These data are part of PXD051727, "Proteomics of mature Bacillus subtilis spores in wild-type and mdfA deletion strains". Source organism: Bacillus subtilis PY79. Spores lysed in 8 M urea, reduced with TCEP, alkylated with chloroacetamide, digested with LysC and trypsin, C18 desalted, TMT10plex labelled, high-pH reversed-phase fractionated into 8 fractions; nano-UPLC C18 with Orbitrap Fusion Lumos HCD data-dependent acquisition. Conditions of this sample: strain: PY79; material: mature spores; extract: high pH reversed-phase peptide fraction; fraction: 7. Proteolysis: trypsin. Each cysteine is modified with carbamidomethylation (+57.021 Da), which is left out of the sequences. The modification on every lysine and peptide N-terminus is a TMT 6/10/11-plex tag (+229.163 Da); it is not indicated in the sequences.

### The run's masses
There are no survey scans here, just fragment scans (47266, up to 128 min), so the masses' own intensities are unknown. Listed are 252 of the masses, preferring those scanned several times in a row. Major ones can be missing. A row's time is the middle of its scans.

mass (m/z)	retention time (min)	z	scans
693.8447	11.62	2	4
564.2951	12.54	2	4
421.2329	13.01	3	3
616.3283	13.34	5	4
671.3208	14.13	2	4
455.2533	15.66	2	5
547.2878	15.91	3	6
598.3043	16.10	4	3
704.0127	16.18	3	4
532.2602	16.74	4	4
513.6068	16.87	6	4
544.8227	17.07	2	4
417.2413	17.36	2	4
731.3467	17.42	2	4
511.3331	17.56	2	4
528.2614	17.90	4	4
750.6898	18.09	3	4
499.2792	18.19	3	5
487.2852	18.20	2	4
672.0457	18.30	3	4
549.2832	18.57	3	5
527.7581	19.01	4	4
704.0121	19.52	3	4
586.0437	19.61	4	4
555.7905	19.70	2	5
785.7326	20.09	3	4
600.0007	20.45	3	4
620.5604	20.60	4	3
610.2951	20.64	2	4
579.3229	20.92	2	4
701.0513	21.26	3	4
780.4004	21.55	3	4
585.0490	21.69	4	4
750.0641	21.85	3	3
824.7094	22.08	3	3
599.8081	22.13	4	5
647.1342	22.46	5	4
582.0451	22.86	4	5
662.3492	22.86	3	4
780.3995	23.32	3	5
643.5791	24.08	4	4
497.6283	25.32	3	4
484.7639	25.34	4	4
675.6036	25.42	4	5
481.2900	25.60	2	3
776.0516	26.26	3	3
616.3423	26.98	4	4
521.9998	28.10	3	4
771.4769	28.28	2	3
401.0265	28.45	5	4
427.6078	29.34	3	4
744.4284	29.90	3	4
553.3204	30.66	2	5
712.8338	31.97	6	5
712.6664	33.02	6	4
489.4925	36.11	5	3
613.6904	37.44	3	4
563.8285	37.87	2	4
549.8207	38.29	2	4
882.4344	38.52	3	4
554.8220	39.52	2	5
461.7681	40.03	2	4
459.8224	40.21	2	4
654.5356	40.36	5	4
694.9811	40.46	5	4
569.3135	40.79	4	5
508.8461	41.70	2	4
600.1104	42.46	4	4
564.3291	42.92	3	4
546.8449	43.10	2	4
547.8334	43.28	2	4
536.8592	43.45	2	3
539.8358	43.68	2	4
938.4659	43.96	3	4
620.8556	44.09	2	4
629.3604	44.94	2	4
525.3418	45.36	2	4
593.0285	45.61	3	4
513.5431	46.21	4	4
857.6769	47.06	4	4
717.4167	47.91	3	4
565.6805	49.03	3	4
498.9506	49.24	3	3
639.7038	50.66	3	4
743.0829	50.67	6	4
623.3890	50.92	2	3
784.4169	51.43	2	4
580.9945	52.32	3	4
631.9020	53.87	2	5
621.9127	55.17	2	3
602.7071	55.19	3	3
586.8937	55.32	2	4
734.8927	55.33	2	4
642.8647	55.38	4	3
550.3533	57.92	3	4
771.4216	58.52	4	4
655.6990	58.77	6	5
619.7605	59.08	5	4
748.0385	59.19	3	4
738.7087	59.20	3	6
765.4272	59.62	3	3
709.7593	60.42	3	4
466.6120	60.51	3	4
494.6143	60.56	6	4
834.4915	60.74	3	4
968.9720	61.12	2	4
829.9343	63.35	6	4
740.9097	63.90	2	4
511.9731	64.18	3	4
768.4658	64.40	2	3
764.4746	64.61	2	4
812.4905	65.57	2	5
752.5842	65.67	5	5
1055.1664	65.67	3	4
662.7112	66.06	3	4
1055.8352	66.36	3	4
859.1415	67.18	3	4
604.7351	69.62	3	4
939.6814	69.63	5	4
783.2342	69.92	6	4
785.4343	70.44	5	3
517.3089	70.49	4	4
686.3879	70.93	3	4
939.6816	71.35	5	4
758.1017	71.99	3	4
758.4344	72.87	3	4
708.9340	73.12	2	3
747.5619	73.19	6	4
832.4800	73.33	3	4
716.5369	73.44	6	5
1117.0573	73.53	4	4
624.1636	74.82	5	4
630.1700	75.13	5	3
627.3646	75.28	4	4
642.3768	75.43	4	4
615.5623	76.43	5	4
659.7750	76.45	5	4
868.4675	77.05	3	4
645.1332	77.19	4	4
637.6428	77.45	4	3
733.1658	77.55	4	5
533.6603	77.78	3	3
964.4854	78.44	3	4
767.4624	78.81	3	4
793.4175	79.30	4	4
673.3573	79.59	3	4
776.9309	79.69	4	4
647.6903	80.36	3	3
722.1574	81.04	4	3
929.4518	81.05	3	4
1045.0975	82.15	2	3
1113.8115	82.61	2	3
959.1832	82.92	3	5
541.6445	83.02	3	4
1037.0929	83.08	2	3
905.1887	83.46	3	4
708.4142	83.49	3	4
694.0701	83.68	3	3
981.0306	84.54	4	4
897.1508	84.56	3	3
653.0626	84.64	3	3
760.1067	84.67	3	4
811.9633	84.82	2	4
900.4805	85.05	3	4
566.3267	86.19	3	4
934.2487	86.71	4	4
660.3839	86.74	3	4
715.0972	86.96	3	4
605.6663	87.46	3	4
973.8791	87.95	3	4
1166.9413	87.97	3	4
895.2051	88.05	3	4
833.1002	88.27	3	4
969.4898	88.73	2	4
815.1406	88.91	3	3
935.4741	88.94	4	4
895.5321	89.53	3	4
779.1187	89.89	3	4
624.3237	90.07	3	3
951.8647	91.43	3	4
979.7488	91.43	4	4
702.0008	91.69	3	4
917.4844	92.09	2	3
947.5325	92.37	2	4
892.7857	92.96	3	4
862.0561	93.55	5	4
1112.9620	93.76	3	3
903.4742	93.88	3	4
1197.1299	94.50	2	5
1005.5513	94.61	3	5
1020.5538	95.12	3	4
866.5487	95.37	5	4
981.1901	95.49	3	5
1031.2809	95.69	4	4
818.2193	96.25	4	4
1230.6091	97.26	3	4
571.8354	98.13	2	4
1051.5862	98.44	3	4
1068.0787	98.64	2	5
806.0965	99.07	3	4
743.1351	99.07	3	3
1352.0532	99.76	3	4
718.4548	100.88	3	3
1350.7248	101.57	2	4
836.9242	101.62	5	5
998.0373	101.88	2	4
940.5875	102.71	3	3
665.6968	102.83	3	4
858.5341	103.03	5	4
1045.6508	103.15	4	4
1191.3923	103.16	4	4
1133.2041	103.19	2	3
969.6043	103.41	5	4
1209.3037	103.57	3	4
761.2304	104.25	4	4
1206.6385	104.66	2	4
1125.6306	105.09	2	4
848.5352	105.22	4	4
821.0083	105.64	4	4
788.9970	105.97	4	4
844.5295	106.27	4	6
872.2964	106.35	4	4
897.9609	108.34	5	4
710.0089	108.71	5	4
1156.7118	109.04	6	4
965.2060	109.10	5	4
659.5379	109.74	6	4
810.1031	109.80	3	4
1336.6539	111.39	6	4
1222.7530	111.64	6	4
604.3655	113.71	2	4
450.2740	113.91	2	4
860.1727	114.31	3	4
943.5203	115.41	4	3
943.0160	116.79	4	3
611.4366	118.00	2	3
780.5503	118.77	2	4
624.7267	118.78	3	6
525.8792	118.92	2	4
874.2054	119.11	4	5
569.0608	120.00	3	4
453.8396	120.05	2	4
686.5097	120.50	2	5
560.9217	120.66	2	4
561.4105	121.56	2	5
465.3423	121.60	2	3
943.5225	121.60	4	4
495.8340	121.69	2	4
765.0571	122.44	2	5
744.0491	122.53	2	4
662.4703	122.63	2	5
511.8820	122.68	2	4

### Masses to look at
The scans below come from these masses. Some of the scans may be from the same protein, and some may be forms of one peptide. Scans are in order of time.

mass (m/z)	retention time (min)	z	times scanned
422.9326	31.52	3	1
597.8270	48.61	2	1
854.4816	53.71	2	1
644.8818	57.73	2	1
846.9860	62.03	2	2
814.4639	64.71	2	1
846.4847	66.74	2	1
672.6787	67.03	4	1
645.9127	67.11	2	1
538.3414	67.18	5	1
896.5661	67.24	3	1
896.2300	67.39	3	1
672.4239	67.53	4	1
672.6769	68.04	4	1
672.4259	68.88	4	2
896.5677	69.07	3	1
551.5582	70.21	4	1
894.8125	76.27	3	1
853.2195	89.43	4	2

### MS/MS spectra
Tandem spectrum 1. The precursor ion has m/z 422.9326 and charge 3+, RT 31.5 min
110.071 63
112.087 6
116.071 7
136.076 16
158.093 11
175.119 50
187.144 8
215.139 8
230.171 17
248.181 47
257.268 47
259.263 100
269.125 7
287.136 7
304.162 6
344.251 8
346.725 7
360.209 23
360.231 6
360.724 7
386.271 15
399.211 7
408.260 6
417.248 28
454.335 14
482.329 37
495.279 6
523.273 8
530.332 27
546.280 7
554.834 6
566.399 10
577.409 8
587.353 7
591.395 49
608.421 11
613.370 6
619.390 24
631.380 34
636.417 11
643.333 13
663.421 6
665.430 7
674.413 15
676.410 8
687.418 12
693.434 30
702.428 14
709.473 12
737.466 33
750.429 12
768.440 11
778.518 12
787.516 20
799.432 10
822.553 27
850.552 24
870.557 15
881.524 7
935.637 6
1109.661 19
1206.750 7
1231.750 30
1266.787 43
Candidates: {"RLHTILER": 0.99}
Assignments: 110.071 = Imm-H, 112.087 = Imm-R-NH3, 158.093 = y1-NH3, 175.119 = y1, 230.171 = cleaved tag, 287.136 = y2-NH3, 304.162 = y2, 360.231 = b4-H2O²⁺, 360.724 = b4-NH3²⁺, 386.271 = b1, 417.248 = y3, 482.329 = b2-NH3, 530.332 = y4, 608.421 = a3, 613.370 = y5-H2O, 619.390 = b3-NH3, 631.380 = y5, 636.417 = b3, 709.473 = a4, 737.466 = b4, 750.429 = y6-H2O, 768.440 = y6, 822.553 = a5, 850.552 = b5, 881.524 = y7, 1266.787 = parent

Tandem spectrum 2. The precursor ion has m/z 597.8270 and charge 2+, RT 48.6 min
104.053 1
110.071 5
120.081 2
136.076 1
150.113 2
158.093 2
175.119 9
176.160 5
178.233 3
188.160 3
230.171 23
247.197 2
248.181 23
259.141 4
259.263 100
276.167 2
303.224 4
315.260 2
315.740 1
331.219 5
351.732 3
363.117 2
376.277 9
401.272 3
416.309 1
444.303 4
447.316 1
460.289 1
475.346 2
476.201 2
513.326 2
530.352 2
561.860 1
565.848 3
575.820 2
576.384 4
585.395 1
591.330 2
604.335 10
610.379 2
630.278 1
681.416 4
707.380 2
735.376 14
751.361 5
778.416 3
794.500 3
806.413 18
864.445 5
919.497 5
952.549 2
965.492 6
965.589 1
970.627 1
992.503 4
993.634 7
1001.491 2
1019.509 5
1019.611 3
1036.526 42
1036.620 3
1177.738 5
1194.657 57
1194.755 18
Candidates: {"TICMAITR": 0.90}
Assignments: 104.053 = Imm-M, 158.093 = y1-NH3, 175.119 = y1, 230.171 = cleaved tag, 259.141 = y2-NH3, 276.167 = y2, 303.224 = a1, 331.219 = b1, 416.309 = a2, 444.303 = b2, 460.289 = y4, 591.330 = y5, 604.335 = b3, 707.380 = a4, 735.376 = b4, 751.361 = y6, 778.416 = a5, 806.413 = b5, 864.445 = y7, 919.497 = b6, 1194.657 = parent

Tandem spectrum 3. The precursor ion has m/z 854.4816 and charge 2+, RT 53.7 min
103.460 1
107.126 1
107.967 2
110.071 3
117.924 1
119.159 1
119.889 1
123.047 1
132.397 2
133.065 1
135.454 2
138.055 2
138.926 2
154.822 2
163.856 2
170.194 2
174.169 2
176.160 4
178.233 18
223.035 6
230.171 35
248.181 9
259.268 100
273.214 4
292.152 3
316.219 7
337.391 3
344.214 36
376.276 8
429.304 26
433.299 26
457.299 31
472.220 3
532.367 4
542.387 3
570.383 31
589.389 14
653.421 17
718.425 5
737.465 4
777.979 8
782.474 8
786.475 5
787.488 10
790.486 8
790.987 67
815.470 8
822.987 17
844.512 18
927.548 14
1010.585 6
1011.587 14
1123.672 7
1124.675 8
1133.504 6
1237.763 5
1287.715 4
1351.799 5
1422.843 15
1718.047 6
Candidates: {"NILM[+15.9949]M[+15.9949]GPTGVGK": 0.99}
Assignments: 230.171 = cleaved tag, 316.219 = a1, 344.214 = b1, 376.276 = y1, 429.304 = a2, 433.299 = y2, 457.299 = b2, 532.367 = y3, 542.387 = a3, 570.383 = b3, 589.389 = y4, 653.421 = b4-CH4SO, 787.488 = y6, 844.512 = y7, 927.548 = y8-CH4SO

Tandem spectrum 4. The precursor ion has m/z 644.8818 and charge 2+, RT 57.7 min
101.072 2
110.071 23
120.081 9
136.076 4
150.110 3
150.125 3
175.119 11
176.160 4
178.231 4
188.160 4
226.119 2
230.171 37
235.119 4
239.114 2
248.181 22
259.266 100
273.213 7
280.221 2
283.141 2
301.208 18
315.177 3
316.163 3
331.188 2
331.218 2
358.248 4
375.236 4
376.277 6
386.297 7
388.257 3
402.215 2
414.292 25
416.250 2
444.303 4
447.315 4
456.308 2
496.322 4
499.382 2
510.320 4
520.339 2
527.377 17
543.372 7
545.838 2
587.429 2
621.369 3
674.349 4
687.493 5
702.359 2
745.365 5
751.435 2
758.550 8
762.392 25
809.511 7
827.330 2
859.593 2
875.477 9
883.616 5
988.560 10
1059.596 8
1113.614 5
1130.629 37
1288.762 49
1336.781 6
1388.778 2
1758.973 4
Candidates: {"AIIPAGGFGTR": 0.99}
Assignments: 120.081 = Imm-F, 175.119 = y1, 226.119 = internal-PAG, 230.171 = cleaved tag, 273.213 = a1, 283.141 = internal-PAGG, 301.208 = b1, 315.177 = y3-H2O, 316.163 = y3-NH3, 386.297 = a2, 414.292 = b2, 499.382 = a3, 527.377 = b3, 745.365 = y8-NH3, 762.392 = y8, 809.511 = b7, 875.477 = y9, 988.560 = y10, 1288.762 = parent

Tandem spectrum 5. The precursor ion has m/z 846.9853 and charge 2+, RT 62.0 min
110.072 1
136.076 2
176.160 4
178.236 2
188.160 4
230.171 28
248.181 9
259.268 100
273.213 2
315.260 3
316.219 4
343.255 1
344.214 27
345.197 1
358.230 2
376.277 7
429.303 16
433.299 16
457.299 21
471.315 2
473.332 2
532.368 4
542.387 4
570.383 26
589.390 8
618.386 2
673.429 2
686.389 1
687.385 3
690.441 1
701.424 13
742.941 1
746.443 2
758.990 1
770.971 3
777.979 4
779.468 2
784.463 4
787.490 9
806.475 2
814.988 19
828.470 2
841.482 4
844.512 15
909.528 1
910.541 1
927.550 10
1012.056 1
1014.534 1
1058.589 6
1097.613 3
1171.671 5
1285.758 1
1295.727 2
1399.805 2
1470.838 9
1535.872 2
Candidates: {"NILMM[+15.9949]GPTGVGK as its M+1 isotope": 0.98}
Assignments: 230.171 = cleaved tag, 316.219 = a1, 344.214 = b1, 376.277 = y1, 429.303 = a2, 433.299 = y2, 457.299 = b2, 532.368 = y3, 542.387 = a3, 570.383 = b3, 589.390 = y4, 673.429 = a4, 690.441 = y5, 701.424 = b4, 784.463 = b5-CH4SO, 787.490 = y6, 841.482 = b6-CH4SO, 844.512 = y7, 927.550 = y8-CH4SO, 1058.589 = y9-CH4SO, 1171.671 = y10-CH4SO

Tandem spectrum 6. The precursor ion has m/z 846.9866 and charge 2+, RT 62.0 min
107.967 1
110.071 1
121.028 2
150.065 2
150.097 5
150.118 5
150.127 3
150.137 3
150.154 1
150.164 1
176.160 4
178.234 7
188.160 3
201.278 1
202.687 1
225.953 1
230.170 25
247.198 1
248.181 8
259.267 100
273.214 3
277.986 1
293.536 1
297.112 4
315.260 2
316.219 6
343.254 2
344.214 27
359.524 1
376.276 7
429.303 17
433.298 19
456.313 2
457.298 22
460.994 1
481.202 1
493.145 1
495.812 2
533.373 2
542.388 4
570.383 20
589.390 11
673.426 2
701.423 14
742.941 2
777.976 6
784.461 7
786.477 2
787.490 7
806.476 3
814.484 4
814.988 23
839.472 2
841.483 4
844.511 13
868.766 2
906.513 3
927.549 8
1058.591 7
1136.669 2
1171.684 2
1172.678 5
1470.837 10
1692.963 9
Candidates: {"NILMM[+15.9949]GPTGVGK as its M+1 isotope": 0.98}
Assignments: 230.170 = cleaved tag, 316.219 = a1, 344.214 = b1, 376.276 = y1, 429.303 = a2, 433.298 = y2, 457.298 = b2, 542.388 = a3, 570.383 = b3, 589.390 = y4, 673.426 = a4, 701.423 = b4, 784.461 = b5-CH4SO, 787.490 = y6, 814.484 = parent-CH4SO²⁺, 814.988 = parent-CH4SO²⁺+i, 841.483 = b6-CH4SO, 844.511 = y7, 927.549 = y8-CH4SO, 1058.591 = y9-CH4SO

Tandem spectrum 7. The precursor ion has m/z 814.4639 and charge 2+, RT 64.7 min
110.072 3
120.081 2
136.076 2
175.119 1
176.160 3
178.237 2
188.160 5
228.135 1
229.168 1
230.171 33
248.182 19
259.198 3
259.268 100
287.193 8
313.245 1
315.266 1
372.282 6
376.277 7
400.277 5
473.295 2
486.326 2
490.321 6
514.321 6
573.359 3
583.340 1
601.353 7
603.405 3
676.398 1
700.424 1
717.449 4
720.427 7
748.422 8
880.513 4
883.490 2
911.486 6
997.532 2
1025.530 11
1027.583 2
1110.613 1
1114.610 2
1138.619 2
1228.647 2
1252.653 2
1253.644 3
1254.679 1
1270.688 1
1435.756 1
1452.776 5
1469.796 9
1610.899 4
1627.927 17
Candidates: {"GINSFYNLNK": 0.99}
Assignments: 120.081 = Imm-F, 136.076 = Imm-Y, 230.171 = cleaved tag, 259.198 = a1, 287.193 = b1, 372.282 = a2, 376.277 = y1, 400.277 = b2, 473.295 = y2-NH3, 486.326 = a3, 490.321 = y2, 514.321 = b3, 573.359 = a4, 583.340 = b4-H2O, 601.353 = b4, 603.405 = y3, 700.424 = y4-NH3, 717.449 = y4, 720.427 = a5, 748.422 = b5, 880.513 = y5, 883.490 = a6, 911.486 = b6, 997.532 = a7, 1025.530 = b7, 1027.583 = y6, 1110.613 = a8, 1114.610 = y7, 1138.619 = b8, 1228.647 = y8, 1252.653 = b9, 1627.927 = parent

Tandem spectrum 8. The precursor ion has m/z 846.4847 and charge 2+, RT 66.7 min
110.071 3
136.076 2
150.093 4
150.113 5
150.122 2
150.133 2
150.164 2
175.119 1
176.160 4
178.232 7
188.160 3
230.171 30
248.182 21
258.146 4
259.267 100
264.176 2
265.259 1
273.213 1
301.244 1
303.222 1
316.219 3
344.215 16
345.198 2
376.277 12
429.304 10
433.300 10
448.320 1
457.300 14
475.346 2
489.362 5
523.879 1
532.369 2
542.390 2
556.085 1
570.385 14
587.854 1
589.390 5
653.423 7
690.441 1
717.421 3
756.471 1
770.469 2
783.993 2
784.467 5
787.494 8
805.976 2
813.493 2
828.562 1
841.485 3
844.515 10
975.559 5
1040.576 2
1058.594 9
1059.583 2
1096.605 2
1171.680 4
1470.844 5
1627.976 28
Against scan 3, the neutral mass is about 15.99 Da lighter. The peaks in common include scan 3's b2, b3, y1, y2, y3, y4, y6 and y7.
Candidates: {"NILM[+15.9949]MGPTGVGK": 0.99}
Assignments: 230.171 = cleaved tag, 258.146 = internal-TGV, 316.219 = a1, 344.215 = b1, 376.277 = y1, 429.304 = a2, 433.300 = y2, 457.300 = b2, 532.369 = y3, 542.390 = a3, 570.385 = b3, 589.390 = y4, 653.423 = b4-CH4SO, 690.441 = y5, 717.421 = b4, 770.469 = y6-NH3, 784.467 = b5-CH4SO, 787.494 = y6, 841.485 = b6-CH4SO, 844.515 = y7, 975.559 = y8, 1058.594 = y9-CH4SO, 1096.605 = b9-CH4SO, 1171.680 = y10-CH4SO

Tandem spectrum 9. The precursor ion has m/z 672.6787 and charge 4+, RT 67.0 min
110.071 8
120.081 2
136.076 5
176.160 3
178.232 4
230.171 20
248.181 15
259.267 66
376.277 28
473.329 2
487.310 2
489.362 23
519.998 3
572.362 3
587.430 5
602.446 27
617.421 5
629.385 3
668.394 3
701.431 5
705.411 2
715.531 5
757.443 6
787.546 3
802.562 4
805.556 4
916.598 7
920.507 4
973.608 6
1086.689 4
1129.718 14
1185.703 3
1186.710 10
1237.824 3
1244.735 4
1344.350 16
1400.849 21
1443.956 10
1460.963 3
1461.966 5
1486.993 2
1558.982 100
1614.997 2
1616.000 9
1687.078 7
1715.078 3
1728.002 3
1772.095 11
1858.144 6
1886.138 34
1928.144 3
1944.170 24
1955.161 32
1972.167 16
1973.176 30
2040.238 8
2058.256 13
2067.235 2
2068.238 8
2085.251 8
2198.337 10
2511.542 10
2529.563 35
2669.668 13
Candidates: {"KLSEGIKN[+0.9840]GVGNSILIK": 0.95}
Assignments: 230.171 = cleaved tag, 376.277 = y1, 487.310 = b5²⁺, 489.362 = y2, 572.362 = b10³⁺, 587.430 = b1, 602.446 = y3, 629.385 = b12³⁺, 715.531 = y4, 787.546 = b3, 802.562 = y5, 916.598 = b4, 973.608 = b5, 1086.689 = b6, 1129.718 = y9, 1244.735 = y10, 1344.350 = parent²⁺, 1443.956 = b7, 1558.982 = b8, 1616.000 = b9, 1687.078 = a10, 1715.078 = b10, 1772.095 = b11, 1858.144 = a12, 1886.138 = b12, 1955.161 = b13-H2O, 1973.176 = b13, 2068.238 = b14-H2O

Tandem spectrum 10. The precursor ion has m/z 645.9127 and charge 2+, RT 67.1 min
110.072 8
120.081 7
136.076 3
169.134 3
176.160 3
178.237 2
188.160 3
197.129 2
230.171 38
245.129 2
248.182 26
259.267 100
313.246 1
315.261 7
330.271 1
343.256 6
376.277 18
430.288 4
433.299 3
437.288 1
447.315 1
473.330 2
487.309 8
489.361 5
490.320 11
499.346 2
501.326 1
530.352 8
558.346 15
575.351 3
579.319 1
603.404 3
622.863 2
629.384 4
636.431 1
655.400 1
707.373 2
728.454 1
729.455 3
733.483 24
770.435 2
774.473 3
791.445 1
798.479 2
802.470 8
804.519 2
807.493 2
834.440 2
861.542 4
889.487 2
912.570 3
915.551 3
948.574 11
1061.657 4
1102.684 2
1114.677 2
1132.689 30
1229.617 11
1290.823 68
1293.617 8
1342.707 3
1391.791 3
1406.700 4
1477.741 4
Candidates: {"LSGAPFIK": 0.99}
Assignments: 120.081 = Imm-F, 230.171 = cleaved tag, 315.261 = a1, 343.256 = b1, 376.277 = y1, 430.288 = b2, 487.309 = b3, 489.361 = y2, 530.352 = a4, 558.346 = b4, 636.431 = y3, 655.400 = b5, 733.483 = y4, 774.473 = a6, 802.470 = b6, 804.519 = y5, 861.542 = y6, 915.551 = b7, 948.574 = y7, 1290.823 = parent

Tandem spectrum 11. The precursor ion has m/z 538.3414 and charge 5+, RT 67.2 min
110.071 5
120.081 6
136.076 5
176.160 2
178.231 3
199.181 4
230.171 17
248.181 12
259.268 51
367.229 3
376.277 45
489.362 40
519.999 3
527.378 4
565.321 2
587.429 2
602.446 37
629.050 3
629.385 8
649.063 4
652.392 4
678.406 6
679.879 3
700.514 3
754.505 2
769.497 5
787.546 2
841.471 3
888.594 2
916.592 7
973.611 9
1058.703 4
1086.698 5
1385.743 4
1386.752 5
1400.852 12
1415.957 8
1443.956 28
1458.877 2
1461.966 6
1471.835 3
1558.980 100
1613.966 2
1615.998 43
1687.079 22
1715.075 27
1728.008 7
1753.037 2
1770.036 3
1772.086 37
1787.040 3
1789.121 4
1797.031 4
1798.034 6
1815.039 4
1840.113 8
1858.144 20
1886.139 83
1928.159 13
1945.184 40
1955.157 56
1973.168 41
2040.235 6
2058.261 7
The same neutral mass as scan 9, at another charge and at about the same time. Recurring here: that scan's b10, b11, b12, b12³⁺, b13, y1, y2 and y3.
Candidates: {"KLSEGIKN[+0.9840]GVGNSILIK": 0.70, "KLSEGIKNGVGN[+0.9840]SILIK": 0.20}
Assignments for the first candidate: 230.171 = cleaved tag, 376.277 = y1, 489.362 = y2, 587.429 = b1, 602.446 = y3, 629.385 = b12³⁺, 700.514 = b2, 787.546 = b3, 888.594 = a4, 916.592 = b4, 973.611 = b5, 1058.703 = a6, 1086.698 = b6, 1415.957 = a7, 1443.956 = b7, 1558.980 = b8, 1615.998 = b9, 1687.079 = a10, 1715.075 = b10, 1772.086 = b11, 1858.144 = a12, 1886.139 = b12, 1945.184 = a13, 1955.157 = b13-H2O, 1973.168 = b13

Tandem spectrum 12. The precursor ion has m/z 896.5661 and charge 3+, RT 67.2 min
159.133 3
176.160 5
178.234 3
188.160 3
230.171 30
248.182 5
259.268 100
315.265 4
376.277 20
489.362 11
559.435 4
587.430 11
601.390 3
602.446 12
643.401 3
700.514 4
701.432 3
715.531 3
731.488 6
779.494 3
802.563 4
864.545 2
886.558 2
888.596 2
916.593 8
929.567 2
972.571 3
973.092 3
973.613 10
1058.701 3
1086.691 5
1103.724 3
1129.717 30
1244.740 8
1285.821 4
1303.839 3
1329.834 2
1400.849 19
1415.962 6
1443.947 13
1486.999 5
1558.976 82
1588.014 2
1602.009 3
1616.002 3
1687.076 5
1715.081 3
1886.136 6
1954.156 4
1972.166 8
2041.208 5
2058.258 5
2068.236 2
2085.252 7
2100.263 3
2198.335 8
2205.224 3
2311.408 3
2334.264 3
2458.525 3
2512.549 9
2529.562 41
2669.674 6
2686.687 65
The same neutral mass as scan 9, at another charge and at about the same time. Shared peaks include that scan's b12, y1, y2, y3, y4, y5, y9 and y10.
Candidates: {"KLSEGIKN[+0.9840]GVGNSILIK": 0.98}
Assignments: 230.171 = cleaved tag, 376.277 = y1, 489.362 = y2, 559.435 = a1, 587.430 = b1, 602.446 = y3, 643.401 = internal-GIKN[+0.9840], 700.514 = b2, 715.531 = y4, 802.563 = y5, 886.558 = b11²⁺, 888.596 = a4, 916.593 = b4, 973.613 = b5, 1058.701 = a6, 1086.691 = b6, 1129.717 = y9, 1244.740 = y10, 1415.962 = a7, 1443.947 = b7, 1558.976 = b8, 1588.014 = a9, 1602.009 = y11, 1616.002 = b9, 1687.076 = a10, 1715.081 = b10, 1886.136 = b12, 2068.236 = b14-H2O

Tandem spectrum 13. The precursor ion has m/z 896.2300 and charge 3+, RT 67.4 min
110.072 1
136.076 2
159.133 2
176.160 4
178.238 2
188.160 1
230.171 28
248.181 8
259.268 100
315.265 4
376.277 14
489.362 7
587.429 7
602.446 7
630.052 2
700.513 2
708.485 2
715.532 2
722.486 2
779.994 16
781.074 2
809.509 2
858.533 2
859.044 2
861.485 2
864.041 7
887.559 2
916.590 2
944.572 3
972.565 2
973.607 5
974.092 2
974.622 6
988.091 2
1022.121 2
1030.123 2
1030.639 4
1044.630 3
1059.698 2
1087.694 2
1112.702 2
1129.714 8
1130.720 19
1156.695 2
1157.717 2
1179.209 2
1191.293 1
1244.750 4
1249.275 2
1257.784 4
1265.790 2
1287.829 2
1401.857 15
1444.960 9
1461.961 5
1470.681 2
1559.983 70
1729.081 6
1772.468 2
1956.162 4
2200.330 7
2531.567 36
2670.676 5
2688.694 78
Compared with scan 12, this peptide measures about 1.01 Da lighter. The peaks in common include that scan's b2, b4, b5, y1, y2, y3, y4 and y9.
Candidates: {"KLSEGIKNGVGNSILIK": 0.90}
Assignments: 230.171 = cleaved tag, 376.277 = y1, 489.362 = y2, 587.429 = b1, 602.446 = y3, 700.513 = b2, 715.532 = y4, 722.486 = b7²⁺, 916.590 = b4, 973.607 = b5, 1112.702 = y9-NH3, 1129.714 = y9

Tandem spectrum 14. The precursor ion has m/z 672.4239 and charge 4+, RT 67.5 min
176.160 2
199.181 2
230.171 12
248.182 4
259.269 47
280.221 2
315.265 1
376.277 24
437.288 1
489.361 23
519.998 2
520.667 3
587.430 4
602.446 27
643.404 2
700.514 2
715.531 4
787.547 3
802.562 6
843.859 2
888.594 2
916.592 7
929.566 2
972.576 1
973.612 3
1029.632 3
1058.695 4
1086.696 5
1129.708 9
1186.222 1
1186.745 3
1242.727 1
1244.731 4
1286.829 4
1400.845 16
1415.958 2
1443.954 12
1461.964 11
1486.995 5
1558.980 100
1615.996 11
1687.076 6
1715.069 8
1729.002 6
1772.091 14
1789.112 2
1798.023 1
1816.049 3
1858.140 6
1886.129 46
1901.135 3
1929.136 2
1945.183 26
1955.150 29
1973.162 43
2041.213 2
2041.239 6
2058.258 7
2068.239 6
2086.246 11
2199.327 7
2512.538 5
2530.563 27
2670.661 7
The same neutral mass as scan 13, at another charge and at about the same time. Recurring here: scan 13's b2, b4, b5, y1, y2, y3, y4 and y9.
Candidates: {"KLSEGIKNGVGNSILIK": 0.90}
Assignments: 230.171 = cleaved tag, 376.277 = y1, 489.361 = y2, 587.430 = b1, 602.446 = y3, 700.514 = b2, 715.531 = y4, 787.547 = b3, 802.562 = y5, 888.594 = a4, 916.592 = b4, 973.612 = b5, 1058.695 = a6, 1086.696 = b6, 1129.708 = y9, 1415.958 = a7, 1443.954 = b7, 1955.150 = b13-NH3, 2068.239 = b14-NH3

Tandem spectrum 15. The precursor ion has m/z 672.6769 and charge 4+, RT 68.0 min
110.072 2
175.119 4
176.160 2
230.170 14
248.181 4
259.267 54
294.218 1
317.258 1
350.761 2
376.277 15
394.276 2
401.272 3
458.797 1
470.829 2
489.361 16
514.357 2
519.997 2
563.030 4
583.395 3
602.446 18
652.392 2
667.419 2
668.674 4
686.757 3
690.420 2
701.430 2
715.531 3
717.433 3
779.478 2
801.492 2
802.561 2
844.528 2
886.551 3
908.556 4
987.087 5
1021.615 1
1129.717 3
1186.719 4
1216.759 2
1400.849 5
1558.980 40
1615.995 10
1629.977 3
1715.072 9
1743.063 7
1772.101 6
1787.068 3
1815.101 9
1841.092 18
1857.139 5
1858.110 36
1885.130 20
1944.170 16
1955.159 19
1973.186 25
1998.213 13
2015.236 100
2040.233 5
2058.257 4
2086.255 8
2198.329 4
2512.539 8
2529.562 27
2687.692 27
The same neutral mass as scan 12, at another charge. Shared peaks include scan 12's b10, b11²⁺, y1, y2, y3, y4, y5 and y9.
Candidates: {"KLSEGIKN[+0.9840]GVGNSILIK": 0.95}
Assignments: 230.170 = cleaved tag, 294.218 = b1²⁺, 350.761 = b2²⁺, 376.277 = y1, 394.276 = b3²⁺, 458.797 = b4²⁺, 489.361 = y2, 602.446 = y3, 715.531 = y4, 802.561 = y5, 886.551 = b11²⁺, 987.087 = b13²⁺, 1129.717 = y9, 1558.980 = b8, 1615.995 = b9, 1715.072 = b10, 1772.101 = b11, 1955.159 = b13-H2O, 1973.186 = b13, 2058.257 = a14, 2086.255 = b14, 2687.692 = parent

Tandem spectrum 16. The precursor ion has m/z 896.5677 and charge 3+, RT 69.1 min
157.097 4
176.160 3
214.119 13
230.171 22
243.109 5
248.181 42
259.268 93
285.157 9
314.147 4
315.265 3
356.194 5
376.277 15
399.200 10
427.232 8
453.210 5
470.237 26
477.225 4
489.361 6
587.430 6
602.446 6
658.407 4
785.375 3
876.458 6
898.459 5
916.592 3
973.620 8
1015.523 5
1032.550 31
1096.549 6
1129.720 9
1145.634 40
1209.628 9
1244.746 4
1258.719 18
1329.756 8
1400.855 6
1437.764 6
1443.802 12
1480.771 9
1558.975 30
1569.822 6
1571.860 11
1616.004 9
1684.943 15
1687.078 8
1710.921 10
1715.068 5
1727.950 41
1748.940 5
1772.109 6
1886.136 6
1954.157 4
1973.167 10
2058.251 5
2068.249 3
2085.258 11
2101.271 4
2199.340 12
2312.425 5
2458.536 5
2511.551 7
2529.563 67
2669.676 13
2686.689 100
The same neutral mass as scan 15, at another charge. Recurring here: that scan's b9, b10, b11, b13, y1, y2, y3 and y9.
Candidates: {"KLSEGIKN[+0.9840]GVGNSILIK": 0.98}
Assignments: 230.171 = cleaved tag, 376.277 = y1, 489.361 = y2, 587.430 = b1, 602.446 = y3, 916.592 = b4, 973.620 = b5, 1129.720 = y9, 1244.746 = y10, 1558.975 = b8, 1616.004 = b9, 1687.078 = a10, 1715.068 = b10, 1772.109 = b11, 1886.136 = b12, 1973.167 = b13, 2068.249 = b14-H2O, 2101.271 = y16, 2199.340 = b15, 2312.425 = b16

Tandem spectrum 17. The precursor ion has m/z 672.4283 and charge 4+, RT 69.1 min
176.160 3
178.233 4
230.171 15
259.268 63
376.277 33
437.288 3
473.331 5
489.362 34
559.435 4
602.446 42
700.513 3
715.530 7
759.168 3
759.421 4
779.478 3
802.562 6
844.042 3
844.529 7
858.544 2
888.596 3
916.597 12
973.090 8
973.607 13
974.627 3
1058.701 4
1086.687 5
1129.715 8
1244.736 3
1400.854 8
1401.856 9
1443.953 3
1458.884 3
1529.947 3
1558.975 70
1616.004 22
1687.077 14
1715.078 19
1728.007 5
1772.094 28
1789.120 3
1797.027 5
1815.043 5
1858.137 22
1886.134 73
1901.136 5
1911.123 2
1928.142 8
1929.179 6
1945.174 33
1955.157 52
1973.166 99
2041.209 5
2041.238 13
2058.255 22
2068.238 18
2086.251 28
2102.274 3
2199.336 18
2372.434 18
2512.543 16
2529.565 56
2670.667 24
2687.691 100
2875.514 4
Same neutral mass as scan 13, at another charge, but 2 min later. The peaks in common include that scan's b2, b4, b5, y1, y2, y3, y4 and y9.
Candidates: {"KLSEGIKNGVGNSILIK": 0.99}
Assignments: 230.171 = cleaved tag, 376.277 = y1, 489.362 = y2, 559.435 = a1, 602.446 = y3, 700.513 = b2, 715.530 = y4, 802.562 = y5, 888.596 = a4, 916.597 = b4, 973.607 = b5, 1058.701 = a6, 1086.687 = b6, 1129.715 = y9, 1443.953 = b7, 1955.157 = b13-NH3, 2068.238 = b14-NH3

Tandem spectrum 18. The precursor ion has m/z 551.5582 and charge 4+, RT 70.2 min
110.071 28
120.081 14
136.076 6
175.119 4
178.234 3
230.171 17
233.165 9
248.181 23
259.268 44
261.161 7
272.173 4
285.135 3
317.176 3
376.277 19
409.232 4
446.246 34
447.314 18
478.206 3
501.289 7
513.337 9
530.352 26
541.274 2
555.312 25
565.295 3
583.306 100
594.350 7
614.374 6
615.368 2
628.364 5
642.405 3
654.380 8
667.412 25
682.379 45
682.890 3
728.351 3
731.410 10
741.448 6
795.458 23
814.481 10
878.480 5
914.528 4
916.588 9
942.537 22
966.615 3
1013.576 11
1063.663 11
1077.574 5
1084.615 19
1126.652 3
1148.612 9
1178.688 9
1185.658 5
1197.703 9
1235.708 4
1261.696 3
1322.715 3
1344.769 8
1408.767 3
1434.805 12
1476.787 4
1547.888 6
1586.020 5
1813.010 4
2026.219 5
Candidates: {"TDHVLFIAAGAFHM[+15.9949]AK": 0.99}
Assignments: 110.071 = Imm-H, 120.081 = Imm-F, 230.171 = cleaved tag, 233.165 = internal-LF-CO, 261.161 = internal-LF, 285.135 = internal-FH, 317.176 = y6³⁺, 376.277 = y1, 446.246 = b2, 447.314 = y2, 530.352 = y3-CH4SO, 555.312 = a3, 565.295 = b3-H2O, 583.306 = b3, 594.350 = y3, 654.380 = a4, 667.412 = y4-CH4SO, 682.379 = b4, 731.410 = y4, 795.458 = b5, 814.481 = y5-CH4SO, 878.480 = y5, 914.528 = a6, 942.537 = b6, 1013.576 = y8-CH4SO, 1077.574 = y8, 1084.615 = y9-CH4SO, 1126.652 = b8, 1148.612 = y9, 1197.703 = y10-CH4SO, 1261.696 = y10, 1344.769 = y11-CH4SO, 1408.767 = y11

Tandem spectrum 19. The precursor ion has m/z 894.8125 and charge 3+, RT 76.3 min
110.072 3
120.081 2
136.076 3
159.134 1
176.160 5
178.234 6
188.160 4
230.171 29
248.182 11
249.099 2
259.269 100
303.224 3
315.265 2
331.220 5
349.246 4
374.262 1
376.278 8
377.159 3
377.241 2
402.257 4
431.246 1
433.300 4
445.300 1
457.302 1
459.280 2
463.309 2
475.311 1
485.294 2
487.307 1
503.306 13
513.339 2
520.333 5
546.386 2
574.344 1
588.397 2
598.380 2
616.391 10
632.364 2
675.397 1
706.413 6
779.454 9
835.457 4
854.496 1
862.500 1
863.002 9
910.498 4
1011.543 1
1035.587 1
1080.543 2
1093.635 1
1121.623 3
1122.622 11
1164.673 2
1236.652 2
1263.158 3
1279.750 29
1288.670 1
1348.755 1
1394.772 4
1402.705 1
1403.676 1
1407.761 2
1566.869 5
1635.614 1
Candidates: unassigned

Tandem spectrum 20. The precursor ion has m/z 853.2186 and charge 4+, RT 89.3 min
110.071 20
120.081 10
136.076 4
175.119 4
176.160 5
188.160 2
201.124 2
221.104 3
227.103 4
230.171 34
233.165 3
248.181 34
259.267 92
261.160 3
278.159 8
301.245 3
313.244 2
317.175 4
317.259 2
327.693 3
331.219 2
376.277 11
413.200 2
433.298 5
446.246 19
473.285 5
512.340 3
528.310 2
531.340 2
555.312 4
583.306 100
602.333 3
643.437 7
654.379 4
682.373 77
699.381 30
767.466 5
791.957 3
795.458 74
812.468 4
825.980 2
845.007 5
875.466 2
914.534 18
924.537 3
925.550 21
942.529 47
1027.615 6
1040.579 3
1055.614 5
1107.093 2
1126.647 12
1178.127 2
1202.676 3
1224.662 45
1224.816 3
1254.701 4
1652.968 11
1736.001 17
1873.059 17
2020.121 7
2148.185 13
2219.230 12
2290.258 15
Candidates: {"TDHVLFIAAGAFHM[+15.9949]AKPSDLIPELQGR as its M+1 isotope": 0.95}
Assignments: 110.071 = Imm-H, 120.081 = Imm-F, 175.119 = y1, 227.103 = internal-PE, 230.171 = cleaved tag, 233.165 = internal-LF-CO, 261.160 = internal-LF, 331.219 = b1, 446.246 = b2, 473.285 = y4, 528.310 = b7²⁺, 555.312 = a3, 583.306 = b3, 602.333 = y5, 654.379 = a4, 682.373 = b4, 699.381 = y6, 767.466 = a5, 795.458 = b5, 812.468 = y7, 914.534 = a6, 925.550 = y8, 942.529 = b6, 1027.615 = a7, 1040.579 = y9, 1055.614 = b7, 1126.647 = b8, 1224.662 = y11, 1254.701 = b10, 1652.968 = y13, 1736.001 = y14-CH4SO, 1873.059 = y15-CH4SO, 2020.121 = y16-CH4SO, 2148.185 = y18-CH4SO, 2219.230 = y19-CH4SO, 2290.258 = y20-CH4SO

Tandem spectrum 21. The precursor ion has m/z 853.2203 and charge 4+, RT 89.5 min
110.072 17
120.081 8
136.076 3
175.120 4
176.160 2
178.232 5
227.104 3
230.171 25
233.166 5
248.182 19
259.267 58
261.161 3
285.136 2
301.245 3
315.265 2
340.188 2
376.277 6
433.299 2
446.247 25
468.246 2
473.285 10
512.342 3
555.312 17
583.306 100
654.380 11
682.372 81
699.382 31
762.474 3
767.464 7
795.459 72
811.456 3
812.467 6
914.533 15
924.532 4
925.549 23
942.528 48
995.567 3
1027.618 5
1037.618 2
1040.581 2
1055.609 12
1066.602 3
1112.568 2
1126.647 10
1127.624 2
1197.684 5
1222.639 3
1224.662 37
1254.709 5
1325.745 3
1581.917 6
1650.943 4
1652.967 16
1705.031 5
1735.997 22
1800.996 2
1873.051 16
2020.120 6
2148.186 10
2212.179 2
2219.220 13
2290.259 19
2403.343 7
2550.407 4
Candidates: {"TDHVLFIAAGAFHM[+15.9949]AKPSDLIPELQGR as its M+1 isotope": 0.95}
Assignments: 110.072 = Imm-H, 120.081 = Imm-F, 175.120 = y1, 227.104 = internal-PE, 230.171 = cleaved tag, 233.166 = internal-LF-CO, 261.161 = internal-LF, 285.136 = internal-FH, 340.188 = internal-IPE, 446.247 = b2, 468.246 = internal-PELQ, 473.285 = y4, 555.312 = a3, 583.306 = b3, 654.380 = a4, 682.372 = b4, 699.382 = y6, 767.464 = a5, 795.459 = b5, 812.467 = y7, 914.533 = a6, 925.549 = y8, 942.528 = b6, 1027.618 = a7, 1040.581 = y9, 1055.609 = b7, 1126.647 = b8, 1197.684 = b9, 1224.662 = y11, 1254.709 = b10, 1325.745 = b11, 1581.917 = y12, 1652.967 = y13, 1735.997 = y14-CH4SO, 1873.051 = y15-CH4SO, 2020.120 = y16-CH4SO, 2148.186 = y18-CH4SO, 2212.179 = y18, 2219.220 = y19-CH4SO, 2290.259 = y20-CH4SO, 2403.343 = y21-CH4SO, 2550.407 = y22-CH4SO

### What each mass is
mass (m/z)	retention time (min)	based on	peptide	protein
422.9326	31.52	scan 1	RLHTILER	clpY
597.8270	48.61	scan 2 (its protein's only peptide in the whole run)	TICMAITR	bshB2 (rests on one peptide)
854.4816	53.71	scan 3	NILM[+15.9949]M[+15.9949]GPTGVGK	clpY
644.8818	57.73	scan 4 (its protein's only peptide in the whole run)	AIIPAGGFGTR	ytdA (rests on one peptide)
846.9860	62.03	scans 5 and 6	NILMM[+15.9949]GPTGVGK as its M+1 isotope	clpY
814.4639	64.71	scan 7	GINSFYNLNK	eno
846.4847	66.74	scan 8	NILM[+15.9949]MGPTGVGK	clpY
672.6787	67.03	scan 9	KLSEGIKN[+0.9840]GVGNSILIK	eno
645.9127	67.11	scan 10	LSGAPFIK	clpY
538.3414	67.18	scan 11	KLSEGIKN[+0.9840]GVGNSILIK (site uncertain)	eno
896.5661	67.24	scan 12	KLSEGIKN[+0.9840]GVGNSILIK	eno
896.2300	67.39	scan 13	KLSEGIKNGVGNSILIK	eno
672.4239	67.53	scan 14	KLSEGIKNGVGNSILIK	eno
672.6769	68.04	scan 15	KLSEGIKN[+0.9840]GVGNSILIK	eno
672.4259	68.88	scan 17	KLSEGIKNGVGNSILIK	eno
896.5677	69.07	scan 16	KLSEGIKN[+0.9840]GVGNSILIK	eno
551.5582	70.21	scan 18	TDHVLFIAAGAFHM[+15.9949]AK	clpY
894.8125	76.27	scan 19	no label	-
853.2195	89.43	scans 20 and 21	TDHVLFIAAGAFHM[+15.9949]AKPSDLIPELQGR as its M+1 isotope	clpY

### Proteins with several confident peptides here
- Scans 1, 3, 5, 6, 8, 10, 18, 20 and 21: 5 peptides of ATP-dependent protease ATPase subunit ClpY (clpY, P39778). These scans cover residues 54-65, 75-82, 323-349 and 418-425 of its 467 residues.
- Scans 7, 9, 11, 12, 13, 14, 15, 16 and 17: 2 peptides of Enolase (eno, P37869). These scans cover residues 323-339 and 421-430 of its 430 residues.